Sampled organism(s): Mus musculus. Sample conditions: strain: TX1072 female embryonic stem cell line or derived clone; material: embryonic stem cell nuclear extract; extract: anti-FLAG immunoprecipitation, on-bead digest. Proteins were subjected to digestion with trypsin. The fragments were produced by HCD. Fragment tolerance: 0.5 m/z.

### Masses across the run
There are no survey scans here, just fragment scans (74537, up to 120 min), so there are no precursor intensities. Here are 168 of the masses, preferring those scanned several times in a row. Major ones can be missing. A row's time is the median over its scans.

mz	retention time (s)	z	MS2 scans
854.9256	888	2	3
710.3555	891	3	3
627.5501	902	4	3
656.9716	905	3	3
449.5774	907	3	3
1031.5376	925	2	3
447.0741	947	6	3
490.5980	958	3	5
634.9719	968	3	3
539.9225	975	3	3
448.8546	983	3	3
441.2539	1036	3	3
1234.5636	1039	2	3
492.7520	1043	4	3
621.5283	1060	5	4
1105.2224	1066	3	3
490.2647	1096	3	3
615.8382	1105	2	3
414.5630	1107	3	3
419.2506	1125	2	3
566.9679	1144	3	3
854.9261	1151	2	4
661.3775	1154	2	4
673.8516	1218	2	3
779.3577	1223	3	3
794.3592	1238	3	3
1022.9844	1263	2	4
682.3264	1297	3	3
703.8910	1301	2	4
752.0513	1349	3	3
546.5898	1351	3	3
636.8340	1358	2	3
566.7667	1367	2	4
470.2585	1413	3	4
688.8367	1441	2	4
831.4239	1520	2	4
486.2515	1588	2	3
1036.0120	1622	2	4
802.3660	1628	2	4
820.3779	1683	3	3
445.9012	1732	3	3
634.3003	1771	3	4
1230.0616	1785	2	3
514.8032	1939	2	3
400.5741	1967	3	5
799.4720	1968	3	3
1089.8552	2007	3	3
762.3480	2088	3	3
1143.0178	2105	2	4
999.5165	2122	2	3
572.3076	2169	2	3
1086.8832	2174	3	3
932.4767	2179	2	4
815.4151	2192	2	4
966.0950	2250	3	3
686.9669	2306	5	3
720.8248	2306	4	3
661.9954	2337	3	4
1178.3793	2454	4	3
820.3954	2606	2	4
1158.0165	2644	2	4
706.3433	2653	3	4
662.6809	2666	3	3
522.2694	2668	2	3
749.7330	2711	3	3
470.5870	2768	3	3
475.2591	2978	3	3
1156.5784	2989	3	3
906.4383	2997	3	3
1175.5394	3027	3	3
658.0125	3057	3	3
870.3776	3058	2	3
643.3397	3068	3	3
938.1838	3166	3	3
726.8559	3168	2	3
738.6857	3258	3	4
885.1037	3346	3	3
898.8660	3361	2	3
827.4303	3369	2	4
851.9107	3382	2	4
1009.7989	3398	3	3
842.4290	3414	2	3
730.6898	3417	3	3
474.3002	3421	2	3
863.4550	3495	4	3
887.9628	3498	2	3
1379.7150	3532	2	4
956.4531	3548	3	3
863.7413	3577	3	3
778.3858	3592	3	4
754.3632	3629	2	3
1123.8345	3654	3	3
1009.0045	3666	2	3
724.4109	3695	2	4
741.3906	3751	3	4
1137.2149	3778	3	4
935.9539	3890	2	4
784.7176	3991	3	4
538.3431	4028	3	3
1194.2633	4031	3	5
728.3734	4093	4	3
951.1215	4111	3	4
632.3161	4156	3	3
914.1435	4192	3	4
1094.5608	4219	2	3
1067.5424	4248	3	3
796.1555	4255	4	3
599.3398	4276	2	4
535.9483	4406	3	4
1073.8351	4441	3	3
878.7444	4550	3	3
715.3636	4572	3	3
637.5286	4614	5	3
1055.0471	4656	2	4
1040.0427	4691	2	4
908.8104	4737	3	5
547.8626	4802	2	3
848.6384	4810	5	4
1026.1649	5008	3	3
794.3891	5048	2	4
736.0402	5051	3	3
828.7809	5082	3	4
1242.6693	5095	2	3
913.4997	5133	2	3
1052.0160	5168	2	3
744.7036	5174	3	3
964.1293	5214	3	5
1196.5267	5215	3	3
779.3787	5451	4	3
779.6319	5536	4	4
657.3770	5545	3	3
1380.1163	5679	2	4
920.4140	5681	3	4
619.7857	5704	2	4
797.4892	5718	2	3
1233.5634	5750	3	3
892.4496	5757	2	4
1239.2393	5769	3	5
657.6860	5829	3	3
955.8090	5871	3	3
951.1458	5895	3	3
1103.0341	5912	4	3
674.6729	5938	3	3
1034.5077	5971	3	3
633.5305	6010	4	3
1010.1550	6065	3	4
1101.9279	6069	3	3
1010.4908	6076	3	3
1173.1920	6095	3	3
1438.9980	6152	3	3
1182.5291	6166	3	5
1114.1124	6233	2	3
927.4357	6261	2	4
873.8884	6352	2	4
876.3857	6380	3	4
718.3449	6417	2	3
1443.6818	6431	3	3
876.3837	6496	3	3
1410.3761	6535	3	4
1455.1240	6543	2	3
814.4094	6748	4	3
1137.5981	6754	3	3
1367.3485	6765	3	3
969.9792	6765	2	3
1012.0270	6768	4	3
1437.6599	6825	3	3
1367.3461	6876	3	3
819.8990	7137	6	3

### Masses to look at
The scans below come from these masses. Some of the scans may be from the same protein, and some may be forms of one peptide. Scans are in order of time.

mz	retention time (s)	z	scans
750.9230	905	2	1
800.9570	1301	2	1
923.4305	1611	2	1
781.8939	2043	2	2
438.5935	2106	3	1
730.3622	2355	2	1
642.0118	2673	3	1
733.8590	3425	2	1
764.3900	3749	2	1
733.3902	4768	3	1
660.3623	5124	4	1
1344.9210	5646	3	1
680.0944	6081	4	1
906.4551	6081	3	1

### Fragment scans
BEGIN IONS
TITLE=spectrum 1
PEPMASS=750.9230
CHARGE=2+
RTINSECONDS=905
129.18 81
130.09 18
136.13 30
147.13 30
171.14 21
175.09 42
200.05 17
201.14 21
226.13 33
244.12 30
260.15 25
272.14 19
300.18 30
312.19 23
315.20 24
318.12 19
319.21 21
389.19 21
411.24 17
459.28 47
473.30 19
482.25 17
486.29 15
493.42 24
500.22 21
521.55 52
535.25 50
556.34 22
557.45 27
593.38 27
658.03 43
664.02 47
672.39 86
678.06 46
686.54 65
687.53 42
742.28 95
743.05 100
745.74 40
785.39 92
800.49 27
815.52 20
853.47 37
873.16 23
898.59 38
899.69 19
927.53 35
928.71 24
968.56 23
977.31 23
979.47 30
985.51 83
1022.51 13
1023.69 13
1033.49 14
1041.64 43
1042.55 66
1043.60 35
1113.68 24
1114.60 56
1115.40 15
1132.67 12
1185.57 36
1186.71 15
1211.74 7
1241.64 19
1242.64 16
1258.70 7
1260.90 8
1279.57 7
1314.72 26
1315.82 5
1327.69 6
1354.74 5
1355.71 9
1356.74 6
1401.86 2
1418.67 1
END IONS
Peak labels: y1+ +K = 147.13, y2+ +L = 260.15, y4+ +AQ = 459.28, y7+ +IKD = 815.52, b2+ +SR = 244.12, b4+ +LE = 486.29, b6+ +AE = 686.54, b8+ +IK = 927.53, b9+ +D = 1042.55, b10+ +A = 1113.68, b11+ +Q = 1241.64, b12+ +L = 1354.74, b12++ = 678.06, y1-H2O+ = 129.18, y5-H2O+ = 556.34, b2-H2O+ = 226.13, parent-H2O++ = 742.28, b8+ M+1 = 928.71, b9+ M+1 = 1043.60, b11+ M+1 = 1242.64
Possible peptides:
1) SRLEAEIKDAQLK [confident]
Protein: Kinesin-like protein KIF14 (Kif14, L0N7N1)

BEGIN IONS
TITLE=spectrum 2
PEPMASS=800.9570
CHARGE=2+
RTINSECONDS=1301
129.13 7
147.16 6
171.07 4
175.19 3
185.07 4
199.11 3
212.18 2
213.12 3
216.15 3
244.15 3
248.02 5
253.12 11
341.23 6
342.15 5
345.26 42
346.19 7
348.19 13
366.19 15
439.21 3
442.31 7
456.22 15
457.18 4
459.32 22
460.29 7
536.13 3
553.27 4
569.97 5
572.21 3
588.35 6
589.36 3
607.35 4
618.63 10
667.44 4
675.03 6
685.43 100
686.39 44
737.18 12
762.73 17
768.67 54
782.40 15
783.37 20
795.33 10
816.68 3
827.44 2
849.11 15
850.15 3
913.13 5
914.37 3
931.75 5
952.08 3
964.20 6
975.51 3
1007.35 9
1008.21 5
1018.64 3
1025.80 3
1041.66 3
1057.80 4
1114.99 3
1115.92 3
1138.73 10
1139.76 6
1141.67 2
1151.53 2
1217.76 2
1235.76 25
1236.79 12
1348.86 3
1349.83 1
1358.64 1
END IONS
Peak labels: y1+ +K = 147.16, y8+ = 816.68, y10+ +PK = 1041.66, y11+ +P = 1138.73, y11++ = 569.97, y12+ +P = 1235.76, y12++ = 618.63, y13+ +L = 1348.86, y13++ = 675.03, b2+ +HD = 253.12, b3+ +L = 366.19, y1-H2O+ = 129.13, y12-H2O+ = 1217.76, b3-H2O+ = 348.19, y11+ M+1 = 1139.76, y12+ M+1 = 1236.79, y13+ M+1 = 1349.83
Possible peptides:
1) HDLPPPKSPALSTLK [fairly confident]
Protein: Kinesin-like protein KIF14 (Kif14, L0N7N1)

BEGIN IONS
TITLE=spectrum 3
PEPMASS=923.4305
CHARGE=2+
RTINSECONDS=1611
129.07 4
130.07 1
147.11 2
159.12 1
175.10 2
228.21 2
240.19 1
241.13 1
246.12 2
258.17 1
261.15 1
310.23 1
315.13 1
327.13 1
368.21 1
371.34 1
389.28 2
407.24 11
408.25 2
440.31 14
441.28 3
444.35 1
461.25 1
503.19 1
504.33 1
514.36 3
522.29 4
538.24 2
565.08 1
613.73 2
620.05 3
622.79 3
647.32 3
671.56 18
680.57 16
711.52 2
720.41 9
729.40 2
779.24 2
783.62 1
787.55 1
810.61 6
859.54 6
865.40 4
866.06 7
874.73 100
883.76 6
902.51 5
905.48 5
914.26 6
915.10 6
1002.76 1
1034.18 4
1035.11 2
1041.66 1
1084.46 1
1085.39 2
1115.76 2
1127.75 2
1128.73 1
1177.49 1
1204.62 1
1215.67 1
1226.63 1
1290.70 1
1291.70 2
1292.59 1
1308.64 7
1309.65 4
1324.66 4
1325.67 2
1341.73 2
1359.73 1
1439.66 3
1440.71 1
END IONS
Peak labels: y1+ +K = 147.11, y3+ +PY = 407.24, y4+ +D = 522.29, y11+ = 1308.64, b11+ = 1324.66, b12+ +D = 1439.66, y1-H2O+ = 129.07, b4-H3PO4+ = 440.31, b11-H3PO4+ = 1226.63, b12-H3PO4+ = 1341.73, b12-H3PO4++ = 671.56, parent-H3PO4++ = 874.73, y3+ M+1 = 408.25, b4-H3PO4+ M+1 = 441.28, y11+ M+1 = 1309.65, b11+ M+1 = 1325.67, b12+ M+1 = 1440.71
Possible peptides:
1) TRLS(ph)PPRASYDDPYK [confident]
Protein: RNA-binding protein 14 (Rbm14, Q8C2Q3)

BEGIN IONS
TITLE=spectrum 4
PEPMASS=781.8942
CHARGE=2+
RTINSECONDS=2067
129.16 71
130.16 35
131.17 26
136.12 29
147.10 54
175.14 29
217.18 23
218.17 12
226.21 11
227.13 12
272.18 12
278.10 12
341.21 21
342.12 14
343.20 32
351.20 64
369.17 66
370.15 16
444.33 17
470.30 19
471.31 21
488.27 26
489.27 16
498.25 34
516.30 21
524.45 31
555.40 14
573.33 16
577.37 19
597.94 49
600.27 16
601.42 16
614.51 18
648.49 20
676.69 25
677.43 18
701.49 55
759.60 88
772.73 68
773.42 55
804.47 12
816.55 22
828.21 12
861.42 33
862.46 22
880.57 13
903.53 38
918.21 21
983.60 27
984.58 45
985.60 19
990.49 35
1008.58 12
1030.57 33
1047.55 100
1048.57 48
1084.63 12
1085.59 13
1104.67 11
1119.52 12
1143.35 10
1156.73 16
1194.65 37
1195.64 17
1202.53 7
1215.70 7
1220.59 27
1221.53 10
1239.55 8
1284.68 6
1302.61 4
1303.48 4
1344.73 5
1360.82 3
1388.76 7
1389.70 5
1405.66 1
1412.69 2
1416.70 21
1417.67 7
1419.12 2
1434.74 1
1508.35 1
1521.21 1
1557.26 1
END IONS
Peak labels: y1+ +K = 147.10, y3+ +PV = 343.20, y4+ +T = 444.33, y5+ +R = 600.27, y6+ +T = 701.49, y7+ +D = 816.55, y8+ +S = 903.53, y9+ +S = 990.49, y10+ +G = 1047.55, y10++ = 524.45, y11+ +F = 1194.65, y11++ = 597.94, y12++ +T = 648.49, b4+ = 369.17, b5+ +F = 516.30, b6+ +G = 573.33, b11+ = 1119.52, b12+ +T = 1220.59, b14+ +PV = 1416.70, y1-H2O+ = 129.16, y10-NH3+ = 1030.57, y14-NH3+ = 1434.74, b4-H2O+ = 351.20, b5-H2O+ = 498.25, b6-H2O+ = 555.40, b12-H2O+ = 1202.53, a4+ = 341.21, a5+ = 488.27, a14+ = 1388.76, parent-H2O++ = 772.73, b4+ M+1 = 370.15, y10+ M+1 = 1048.57, y11+ M+1 = 1195.64, b12+ M+1 = 1221.53, b14+ M+1 = 1417.67
Possible peptides:
1) (pyro)-QVGTFGSSDTRTPVK [confident]
Protein: Kinesin-like protein KIF14 (Kif14, L0N7N1)

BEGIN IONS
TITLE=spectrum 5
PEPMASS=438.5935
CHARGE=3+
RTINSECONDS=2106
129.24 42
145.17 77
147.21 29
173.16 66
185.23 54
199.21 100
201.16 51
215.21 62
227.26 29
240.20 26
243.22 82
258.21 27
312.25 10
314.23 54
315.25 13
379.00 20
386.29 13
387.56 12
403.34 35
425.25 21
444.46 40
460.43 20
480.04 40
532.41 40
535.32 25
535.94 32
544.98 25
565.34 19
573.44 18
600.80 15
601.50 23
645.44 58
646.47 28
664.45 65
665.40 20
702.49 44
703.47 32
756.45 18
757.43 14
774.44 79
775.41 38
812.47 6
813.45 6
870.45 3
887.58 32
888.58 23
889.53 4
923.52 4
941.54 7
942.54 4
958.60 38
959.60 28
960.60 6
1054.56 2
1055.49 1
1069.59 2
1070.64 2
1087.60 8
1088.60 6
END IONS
Peak labels: y1+ +K = 147.21, y3+ +KQ = 403.34, y4+ +E = 532.41, y5+ +I = 645.44, y6+ +E = 774.44, y6++ = 387.56, y7+ +L = 887.58, y7++ = 444.46, y8+ +A = 958.60, y8++ = 480.04, y9+ +E = 1087.60, y10++ +L = 600.80, b2+ +IL = 227.26, y2-NH3+ = 258.21, y3-NH3+ = 386.29, y6-H2O+ = 756.45, y6-H2O++ = 379.00, y8-NH3+ = 941.54, y9-H2O+ = 1069.59, y9-H2O++ = 535.32, a2+ = 199.21, y5+ M+1 = 646.47, y6+ M+1 = 775.41, y7+ M+1 = 888.58, y8-NH3+ M+1 = 942.54, y8+ M+1 = 959.60, y9+ M+1 = 1088.60
Possible peptides:
1) ILEALEIEKQK [confident]
Protein: Kinesin-like protein KIF14 (Kif14, L0N7N1)

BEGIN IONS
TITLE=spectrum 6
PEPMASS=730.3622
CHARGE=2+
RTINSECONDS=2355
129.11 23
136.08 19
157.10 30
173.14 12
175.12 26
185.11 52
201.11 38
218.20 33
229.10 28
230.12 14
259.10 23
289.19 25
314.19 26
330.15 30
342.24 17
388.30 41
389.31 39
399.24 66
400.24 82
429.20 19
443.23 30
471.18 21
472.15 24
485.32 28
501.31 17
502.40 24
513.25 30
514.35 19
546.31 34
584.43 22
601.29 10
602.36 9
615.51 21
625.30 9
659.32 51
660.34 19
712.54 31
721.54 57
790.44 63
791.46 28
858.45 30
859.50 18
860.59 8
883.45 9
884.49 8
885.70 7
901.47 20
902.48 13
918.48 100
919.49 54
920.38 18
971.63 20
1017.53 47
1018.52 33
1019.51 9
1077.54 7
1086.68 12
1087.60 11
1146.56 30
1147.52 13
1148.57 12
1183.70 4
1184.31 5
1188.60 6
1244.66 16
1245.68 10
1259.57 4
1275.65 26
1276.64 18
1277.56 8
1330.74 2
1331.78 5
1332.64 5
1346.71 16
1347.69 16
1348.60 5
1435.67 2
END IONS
Peak labels: y1+ +R = 175.12, y2+ +N = 289.19, y4+ +QE = 546.31, y5+ +L = 659.32, y6+ +M = 790.44, y7+ +Q = 918.48, y8+ +V = 1017.53, y9+ +E = 1146.56, y10+ +E = 1275.65, y11+ +A = 1346.71, b2+ +IA = 185.11, b3+ +E = 314.19, b4+ +E = 443.23, y3-H2O+ = 400.24, y7-NH3+ = 901.47, y1-H2O+ or a2+ = 157.10, parent-H2O++ = 721.54, y5+ M+1 = 660.34, y6+ M+1 = 791.46, y7-NH3+ M+1 = 902.48, y7+ M+1 = 919.49, y8+ M+1 = 1018.52, y9+ M+1 = 1147.52, y10+ M+1 = 1276.64, y11+ M+1 = 1347.69
Possible peptides:
1) IAEEVQMLQENR [confident]
Protein: Kinesin-like protein KIF14 (Kif14, L0N7N1)

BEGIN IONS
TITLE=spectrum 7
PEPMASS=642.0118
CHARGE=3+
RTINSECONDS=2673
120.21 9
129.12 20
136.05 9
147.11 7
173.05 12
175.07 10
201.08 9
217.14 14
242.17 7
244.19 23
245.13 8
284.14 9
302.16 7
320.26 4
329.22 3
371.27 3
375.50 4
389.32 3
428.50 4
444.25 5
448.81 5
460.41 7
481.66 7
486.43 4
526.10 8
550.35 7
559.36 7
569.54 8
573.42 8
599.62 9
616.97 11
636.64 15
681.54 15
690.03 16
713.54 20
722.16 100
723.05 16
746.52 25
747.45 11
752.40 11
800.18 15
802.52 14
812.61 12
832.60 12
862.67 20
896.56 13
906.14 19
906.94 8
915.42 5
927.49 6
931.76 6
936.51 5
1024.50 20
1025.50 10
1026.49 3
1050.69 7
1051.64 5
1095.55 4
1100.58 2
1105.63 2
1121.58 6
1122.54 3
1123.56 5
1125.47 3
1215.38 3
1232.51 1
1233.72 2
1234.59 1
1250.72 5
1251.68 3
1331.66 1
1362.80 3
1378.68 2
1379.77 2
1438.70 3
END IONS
Peak labels: y1+ +K = 147.11, y4+ +KFK = 550.35, y6+ +SD = 752.40, y8+ +AI = 936.51, y9+ +N = 1050.69, y9++ = 526.10, y10+ +A = 1121.58, y11+ +E = 1250.72, y12+ +Q = 1378.68, y12++ = 690.03, y13++ +I = 746.52, y15++ +TM = 862.67, y16++ +S = 906.14, b2+ +LS = 201.08, b3+ +T = 302.16, b4++ +M = 217.14, y1-H2O+ = 129.12, y11-H2O++ = 616.97, b3-H2O+ = 284.14, a2+ = 173.05, Imm-F = 120.21, y9+ M+1 = 1051.64, y10+ M+1 = 1122.54, y11+ M+1 = 1251.68, y12+ M+1 = 1379.77
Possible peptides:
1) LSTMIQEANAISDKFKK [confident]
Protein: Kinesin-like protein KIF14 (Kif14, L0N7N1)

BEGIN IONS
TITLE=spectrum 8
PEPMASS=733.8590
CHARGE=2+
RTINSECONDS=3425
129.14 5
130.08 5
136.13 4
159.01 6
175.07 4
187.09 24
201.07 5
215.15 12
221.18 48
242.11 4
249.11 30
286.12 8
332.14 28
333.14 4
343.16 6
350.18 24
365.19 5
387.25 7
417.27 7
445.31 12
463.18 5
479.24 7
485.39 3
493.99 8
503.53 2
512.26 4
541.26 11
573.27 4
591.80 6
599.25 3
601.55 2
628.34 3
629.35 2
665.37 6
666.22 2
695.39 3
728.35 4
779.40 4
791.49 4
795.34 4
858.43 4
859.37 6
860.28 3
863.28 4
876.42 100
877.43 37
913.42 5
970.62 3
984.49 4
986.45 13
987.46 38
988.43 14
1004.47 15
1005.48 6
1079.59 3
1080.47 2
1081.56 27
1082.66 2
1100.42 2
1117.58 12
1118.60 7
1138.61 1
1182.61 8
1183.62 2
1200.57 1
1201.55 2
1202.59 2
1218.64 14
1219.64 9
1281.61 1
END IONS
Peak labels: y3+ +SMK = 365.19, y4+ +N = 479.24, y5+ +W = 665.37, y6+ +N = 779.40, y7+ +P = 876.42, y8+ +Q = 1004.47, y9+ +I = 1117.58, y10+ +T = 1218.64, b2+ +TF = 249.11, b3+ +T = 350.18, b4+ +I = 463.18, y1-H2O+ = 129.14, y7-H2O+ = 858.43, y7-NH3+ = 859.37, y8-H2O+ = 986.45, y8-NH3+ = 987.46, y10-H2O+ = 1200.57, y10-NH3+ = 1201.55, b3-H2O+ = 332.14, b4-H2O+ = 445.31, b5-H2O+ = 573.27, b8-H2O+ = 970.62, a2+ = 221.18, Imm-W = 159.01, y5+ M+1 = 666.22, y7-NH3+ M+1 = 860.28, y7+ M+1 = 877.43, y8+ M+1 = 1005.48, y9+ M+1 = 1118.60, y10-NH3+ M+1 = 1202.59, y10+ M+1 = 1219.64
Possible peptides:
1) TFTIQPNWNSMK [confident]
Protein: Kinesin-like protein KIF14 (Kif14, L0N7N1)

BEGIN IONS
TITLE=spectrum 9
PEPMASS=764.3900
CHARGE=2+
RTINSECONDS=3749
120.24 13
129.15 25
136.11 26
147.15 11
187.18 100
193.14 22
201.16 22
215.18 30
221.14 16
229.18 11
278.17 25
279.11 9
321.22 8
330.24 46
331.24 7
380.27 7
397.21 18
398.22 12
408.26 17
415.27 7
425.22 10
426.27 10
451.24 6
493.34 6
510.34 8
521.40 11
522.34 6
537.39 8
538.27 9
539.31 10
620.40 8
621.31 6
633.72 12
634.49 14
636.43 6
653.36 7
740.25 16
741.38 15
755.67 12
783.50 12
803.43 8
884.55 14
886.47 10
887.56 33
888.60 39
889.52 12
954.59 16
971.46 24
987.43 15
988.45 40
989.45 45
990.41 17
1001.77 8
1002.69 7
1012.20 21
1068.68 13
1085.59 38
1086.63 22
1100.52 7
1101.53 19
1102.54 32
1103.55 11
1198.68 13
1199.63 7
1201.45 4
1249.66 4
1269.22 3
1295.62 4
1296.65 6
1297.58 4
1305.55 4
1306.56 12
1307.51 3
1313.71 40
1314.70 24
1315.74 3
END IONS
Peak labels: y1+ +K = 147.15, y3+ +AC = 321.22, y4+ +S = 408.26, y5+ +I = 521.40, y6+ +V = 620.40, y7+ +Y = 783.50, y8+ +T = 884.55, y9+ +S = 971.46, y10+ +N = 1085.59, y11+ +I = 1198.68, y12+ +D = 1313.71, b2+ +TI = 215.18, b3+ +D = 330.24, y1-H2O+ = 129.15, y12-H2O+ = 1295.62, y12-NH3+ = 1296.65, b4-H2O+ = 425.22, b5-H2O+ = 539.31, b10-H2O+ = 1102.54, a2+ = 187.18, a4+ = 415.27, parent-H2O++ = 755.67, Imm-Y = 136.11, y10+ M+1 = 1086.63, b10-H2O+ M+1 = 1103.55, y11+ M+1 = 1199.63, y12-NH3+ M+1 = 1297.58, y12+ M+1 = 1314.70
Possible peptides:
1) TIDINSTYVISACK [confident]
Protein: Kinesin-like protein KIF14 (Kif14, L0N7N1)

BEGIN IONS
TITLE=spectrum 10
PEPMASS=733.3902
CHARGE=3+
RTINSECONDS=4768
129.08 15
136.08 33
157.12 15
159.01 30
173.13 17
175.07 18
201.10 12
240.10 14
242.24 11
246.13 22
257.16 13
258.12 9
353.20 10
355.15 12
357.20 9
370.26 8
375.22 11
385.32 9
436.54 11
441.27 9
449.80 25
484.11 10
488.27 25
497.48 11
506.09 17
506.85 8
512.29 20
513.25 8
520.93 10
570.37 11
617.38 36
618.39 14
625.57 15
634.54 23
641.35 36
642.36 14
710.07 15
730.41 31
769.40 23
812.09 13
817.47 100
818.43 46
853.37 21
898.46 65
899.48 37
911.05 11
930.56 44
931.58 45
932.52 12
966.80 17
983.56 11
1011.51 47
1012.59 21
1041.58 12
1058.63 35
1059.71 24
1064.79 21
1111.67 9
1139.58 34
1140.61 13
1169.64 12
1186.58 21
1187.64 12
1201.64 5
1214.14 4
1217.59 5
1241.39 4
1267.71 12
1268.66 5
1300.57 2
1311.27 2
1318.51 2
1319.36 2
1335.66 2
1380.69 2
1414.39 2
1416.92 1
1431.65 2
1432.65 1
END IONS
Peak labels: y1+ +R = 175.07, y2+ +A = 246.13, y3+ +E = 375.22, y4+ +L = 488.27, y5+ +E = 617.38, y6+ +L = 730.41, y7+ +S = 817.47, y8+ +L = 930.56, y9+ +Q = 1058.63, y10+ +Q = 1186.58, b2++ +NR = 136.08, b4+ +QL = 512.29, b5+ +E = 641.35, b6+ +Q = 769.40, b6++ = 385.32, b7+ +E = 898.46, b7++ = 449.80, b8+ +L = 1011.51, b9+ +Q = 1139.58, b9++ = 570.37, b10+ +Q = 1267.71, b10++ = 634.54, b11+ +L = 1380.69, y1-H2O+ = 157.12, y3-H2O+ = 357.20, y9-NH3+ = 1041.58, y9-H2O++ = 520.93, y10-NH3+ = 1169.64, b10-H2O++ = 625.57, a8+ = 983.56, b4+ M+1 = 513.25, y5+ M+1 = 618.39, b5+ M+1 = 642.36, y7+ M+1 = 818.43, b7+ M+1 = 899.48, b8+ M+1 = 1012.59, y9+ M+1 = 1059.71, b9+ M+1 = 1140.61, y10+ M+1 = 1187.64, b10+ M+1 = 1268.66
Possible peptides:
1) NRQLEQELQQLSLELEAR via the M+1 peak [fairly confident]
Protein: Leucine zipper putative tumor suppressor 2 (Lzts2, Q91YU6)

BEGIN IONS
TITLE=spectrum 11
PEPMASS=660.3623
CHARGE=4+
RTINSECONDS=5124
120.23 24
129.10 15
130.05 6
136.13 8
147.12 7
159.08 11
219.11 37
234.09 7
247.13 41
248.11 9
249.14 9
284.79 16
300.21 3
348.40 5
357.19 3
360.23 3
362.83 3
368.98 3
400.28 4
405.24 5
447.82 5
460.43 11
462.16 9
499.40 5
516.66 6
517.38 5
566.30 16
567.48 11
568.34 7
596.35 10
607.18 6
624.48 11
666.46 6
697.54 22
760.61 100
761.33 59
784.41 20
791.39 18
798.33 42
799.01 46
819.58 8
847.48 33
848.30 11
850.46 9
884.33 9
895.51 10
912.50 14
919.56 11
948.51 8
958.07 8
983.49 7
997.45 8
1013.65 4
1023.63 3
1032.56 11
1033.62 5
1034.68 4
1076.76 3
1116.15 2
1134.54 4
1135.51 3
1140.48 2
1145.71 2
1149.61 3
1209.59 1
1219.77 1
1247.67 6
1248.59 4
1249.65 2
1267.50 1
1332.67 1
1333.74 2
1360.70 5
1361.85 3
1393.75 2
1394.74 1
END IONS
Peak labels: y1+ +K = 147.12, y2+ +S = 234.09, y4+ +GN = 405.24, y5+ +G = 462.16, y8+ +ESL = 791.39, y9+ +K = 919.56, y9++ = 460.43, y11+ +LL = 1145.71, y12++ +W = 666.46, y20+++ = 760.61, y21+++ +I = 798.33, y22+++ +F = 847.48, b2+ +VF = 247.13, b3+ +I = 360.23, y1-H2O+ = 129.10, b17-H2O++ = 1023.63, a2+ = 219.11, y10+ or b17++ = 1032.56, Imm-F = 120.23, Imm-Y = 136.13, Imm-W = 159.08
Possible peptides:
1) VFIPYRESTLTWLLKESLGGNSK [confident]
Protein: Kinesin-like protein KIF14 (Kif14, L0N7N1)

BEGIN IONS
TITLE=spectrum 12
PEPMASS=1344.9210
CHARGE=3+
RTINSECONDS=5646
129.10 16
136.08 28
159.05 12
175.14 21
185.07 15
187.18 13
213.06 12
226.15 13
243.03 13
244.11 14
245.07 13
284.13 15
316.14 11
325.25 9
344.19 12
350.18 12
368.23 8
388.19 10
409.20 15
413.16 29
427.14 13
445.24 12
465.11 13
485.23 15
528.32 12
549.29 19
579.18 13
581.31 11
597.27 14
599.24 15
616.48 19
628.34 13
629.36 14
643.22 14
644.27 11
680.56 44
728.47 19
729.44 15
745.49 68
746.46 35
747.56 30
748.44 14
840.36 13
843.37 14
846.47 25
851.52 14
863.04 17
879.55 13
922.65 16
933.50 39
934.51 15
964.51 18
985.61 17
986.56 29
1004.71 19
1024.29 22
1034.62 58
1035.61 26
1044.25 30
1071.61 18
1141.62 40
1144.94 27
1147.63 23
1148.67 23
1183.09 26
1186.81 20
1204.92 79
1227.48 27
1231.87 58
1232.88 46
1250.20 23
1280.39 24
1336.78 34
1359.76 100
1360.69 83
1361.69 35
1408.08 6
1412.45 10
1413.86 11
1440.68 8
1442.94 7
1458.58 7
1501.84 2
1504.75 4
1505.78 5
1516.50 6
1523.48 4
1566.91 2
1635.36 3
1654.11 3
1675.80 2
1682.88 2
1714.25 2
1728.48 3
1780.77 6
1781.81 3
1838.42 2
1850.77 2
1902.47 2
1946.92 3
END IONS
Peak labels: y1+ +R = 175.14, y5+ = 549.29, y7+ +PV = 745.49, y8+ +T = 846.47, y9+ +S = 933.50, y10+ +T = 1034.62, y11+ +I = 1147.63, y13+ +PD = 1359.76, y13++ = 680.56, y19++ = 1044.25, b2+ +EL = 243.03, b23++ = 1336.78, b25++ +PD = 1442.94, y2-H2O+ = 244.11, y4-NH3+ = 445.24, y7-NH3+ = 728.47, y18-H2O++ = 986.56, b3-H2O+ = 388.19, Imm-Y = 136.08, Imm-W = 159.05, y7+ M+1 = 746.46, y9+ M+1 = 934.51, y10+ M+1 = 1035.61, y13+ M+1 = 1360.69
Possible peptides:
1) ELYESNGGDRDEDVFCDPADEWEPDITSTPVSSLSR via the M+2 peak [leaning]
2) ELYESN(deam)GGDRDEDVFCDPADEWEPDITSTPVSSLSR via the M+1 peak [doubtful]
Protein: Kinesin-like protein KIF14 (Kif14, L0N7N1)

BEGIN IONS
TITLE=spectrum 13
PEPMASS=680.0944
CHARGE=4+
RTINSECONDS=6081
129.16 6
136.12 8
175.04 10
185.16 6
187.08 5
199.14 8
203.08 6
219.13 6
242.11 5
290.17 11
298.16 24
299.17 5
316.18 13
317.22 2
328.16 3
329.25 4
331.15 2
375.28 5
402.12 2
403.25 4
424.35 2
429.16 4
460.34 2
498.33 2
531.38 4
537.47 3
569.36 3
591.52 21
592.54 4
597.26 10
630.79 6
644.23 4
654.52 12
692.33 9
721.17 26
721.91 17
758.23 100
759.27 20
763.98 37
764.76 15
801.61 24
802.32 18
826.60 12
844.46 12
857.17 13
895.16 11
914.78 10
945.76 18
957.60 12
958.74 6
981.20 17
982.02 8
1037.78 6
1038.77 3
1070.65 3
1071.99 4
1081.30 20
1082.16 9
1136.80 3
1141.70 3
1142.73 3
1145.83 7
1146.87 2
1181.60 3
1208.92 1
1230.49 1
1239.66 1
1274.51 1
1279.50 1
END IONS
Peak labels: y6+ = 692.33, y10+ = 1181.60, y14++ = 826.60, y15++ +H = 895.16, y15+++ = 597.26, y16++ +T = 945.76, y17++ +A = 981.20, y17+++ = 654.52, y18++ +L = 1037.78, y19++ +S = 1081.30, y19+++ = 721.17, y20+++ +Q = 763.98, y21+++ +I = 801.61, b2+ +DS = 203.08, b3+ +L = 316.18, b4+ +I = 429.16, b6+ +QS = 644.23, b2-H2O+ = 185.16, b3-H2O+ = 298.16, y1+ or a2+ = 175.04
Possible peptides:
1) DSLIQSLATHLELDGFERGPFSER [confident]
Protein: DNA repair protein RAD50 (Rad50, P70388)

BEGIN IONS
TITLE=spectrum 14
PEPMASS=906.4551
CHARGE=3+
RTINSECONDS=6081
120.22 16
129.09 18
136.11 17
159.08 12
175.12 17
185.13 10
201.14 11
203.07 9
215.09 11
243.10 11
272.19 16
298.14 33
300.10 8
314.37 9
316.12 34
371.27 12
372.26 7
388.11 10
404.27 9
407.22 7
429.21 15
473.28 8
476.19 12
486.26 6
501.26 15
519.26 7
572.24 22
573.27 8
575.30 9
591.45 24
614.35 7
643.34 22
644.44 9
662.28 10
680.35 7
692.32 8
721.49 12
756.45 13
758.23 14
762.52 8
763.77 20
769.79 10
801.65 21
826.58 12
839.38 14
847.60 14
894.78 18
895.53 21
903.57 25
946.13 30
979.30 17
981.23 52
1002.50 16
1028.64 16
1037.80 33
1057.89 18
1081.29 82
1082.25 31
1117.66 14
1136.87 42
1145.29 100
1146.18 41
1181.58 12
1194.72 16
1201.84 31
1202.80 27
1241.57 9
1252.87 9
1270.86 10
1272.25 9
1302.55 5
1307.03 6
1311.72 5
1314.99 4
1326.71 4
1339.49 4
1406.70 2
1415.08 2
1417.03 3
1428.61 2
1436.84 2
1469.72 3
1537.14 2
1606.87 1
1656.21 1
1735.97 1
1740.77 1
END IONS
The same neutral mass as scan 13, at another charge and at about the same time. The peaks in common include that scan's y10+, y14++, y15++, y17++, y18++, y19++, y20+++ and y21+++.
Peak labels: y1+ +R = 175.12, y6+ = 692.32, y10+ = 1181.58, y13++ +ELD = 769.79, y14++ +L = 826.58, y15++ +H = 894.78, y17++ +AT = 981.23, y18++ +L = 1037.80, y19++ +S = 1081.29, y20++ +Q = 1145.29, y20+++ = 763.77, y21++ +I = 1201.84, y21+++ = 801.65, y22+++ +L = 839.38, b2+ +DS = 203.07, b3+ +L = 316.12, b4+ +I = 429.21, b16+ = 1740.77, b23++ = 1272.25, y18-H2O++ = 1028.64, b2-H2O+ = 185.13, b3-H2O+ = 298.14, Imm-F = 120.22
Possible peptides:
1) DSLIQSLATHLELDGFERGPFSER [confident]
Protein: DNA repair protein RAD50 (Rad50, P70388)

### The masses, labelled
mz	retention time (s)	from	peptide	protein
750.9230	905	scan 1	SRLEAEIKDAQLK	Kif14
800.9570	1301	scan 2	HDLPPPKSPALSTLK	Kif14
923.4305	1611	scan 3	TRLS(ph)PPRASYDDPYK	Rbm14
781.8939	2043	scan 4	(pyro)-QVGTFGSSDTRTPVK	Kif14
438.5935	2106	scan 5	ILEALEIEKQK	Kif14
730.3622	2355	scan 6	IAEEVQMLQENR	Kif14
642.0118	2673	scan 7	LSTMIQEANAISDKFKK	Kif14
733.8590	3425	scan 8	TFTIQPNWNSMK	Kif14
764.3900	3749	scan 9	TIDINSTYVISACK	Kif14
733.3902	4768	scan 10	NRQLEQELQQLSLELEAR via the M+1 peak	Lzts2
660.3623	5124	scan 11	VFIPYRESTLTWLLKESLGGNSK	Kif14
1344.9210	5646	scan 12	ELYESNGGDRDEDVFCDPADEWEPDITSTPVSSLSR via the M+2 peak (uncertain)	Kif14
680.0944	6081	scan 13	DSLIQSLATHLELDGFERGPFSER	Rad50
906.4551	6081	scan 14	DSLIQSLATHLELDGFERGPFSER	Rad50

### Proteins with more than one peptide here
- Scans 1, 2, 4, 5, 6, 7, 8, 9, 11 and 12: 10 peptides of Kinesin-like protein KIF14 (Kif14, L0N7N1). These scans cover residues 59-72, 251-265, 326-340, 684-706, 973-985, 1086-1108, 1114-1142 and 1188-1223 of its 1674 residues.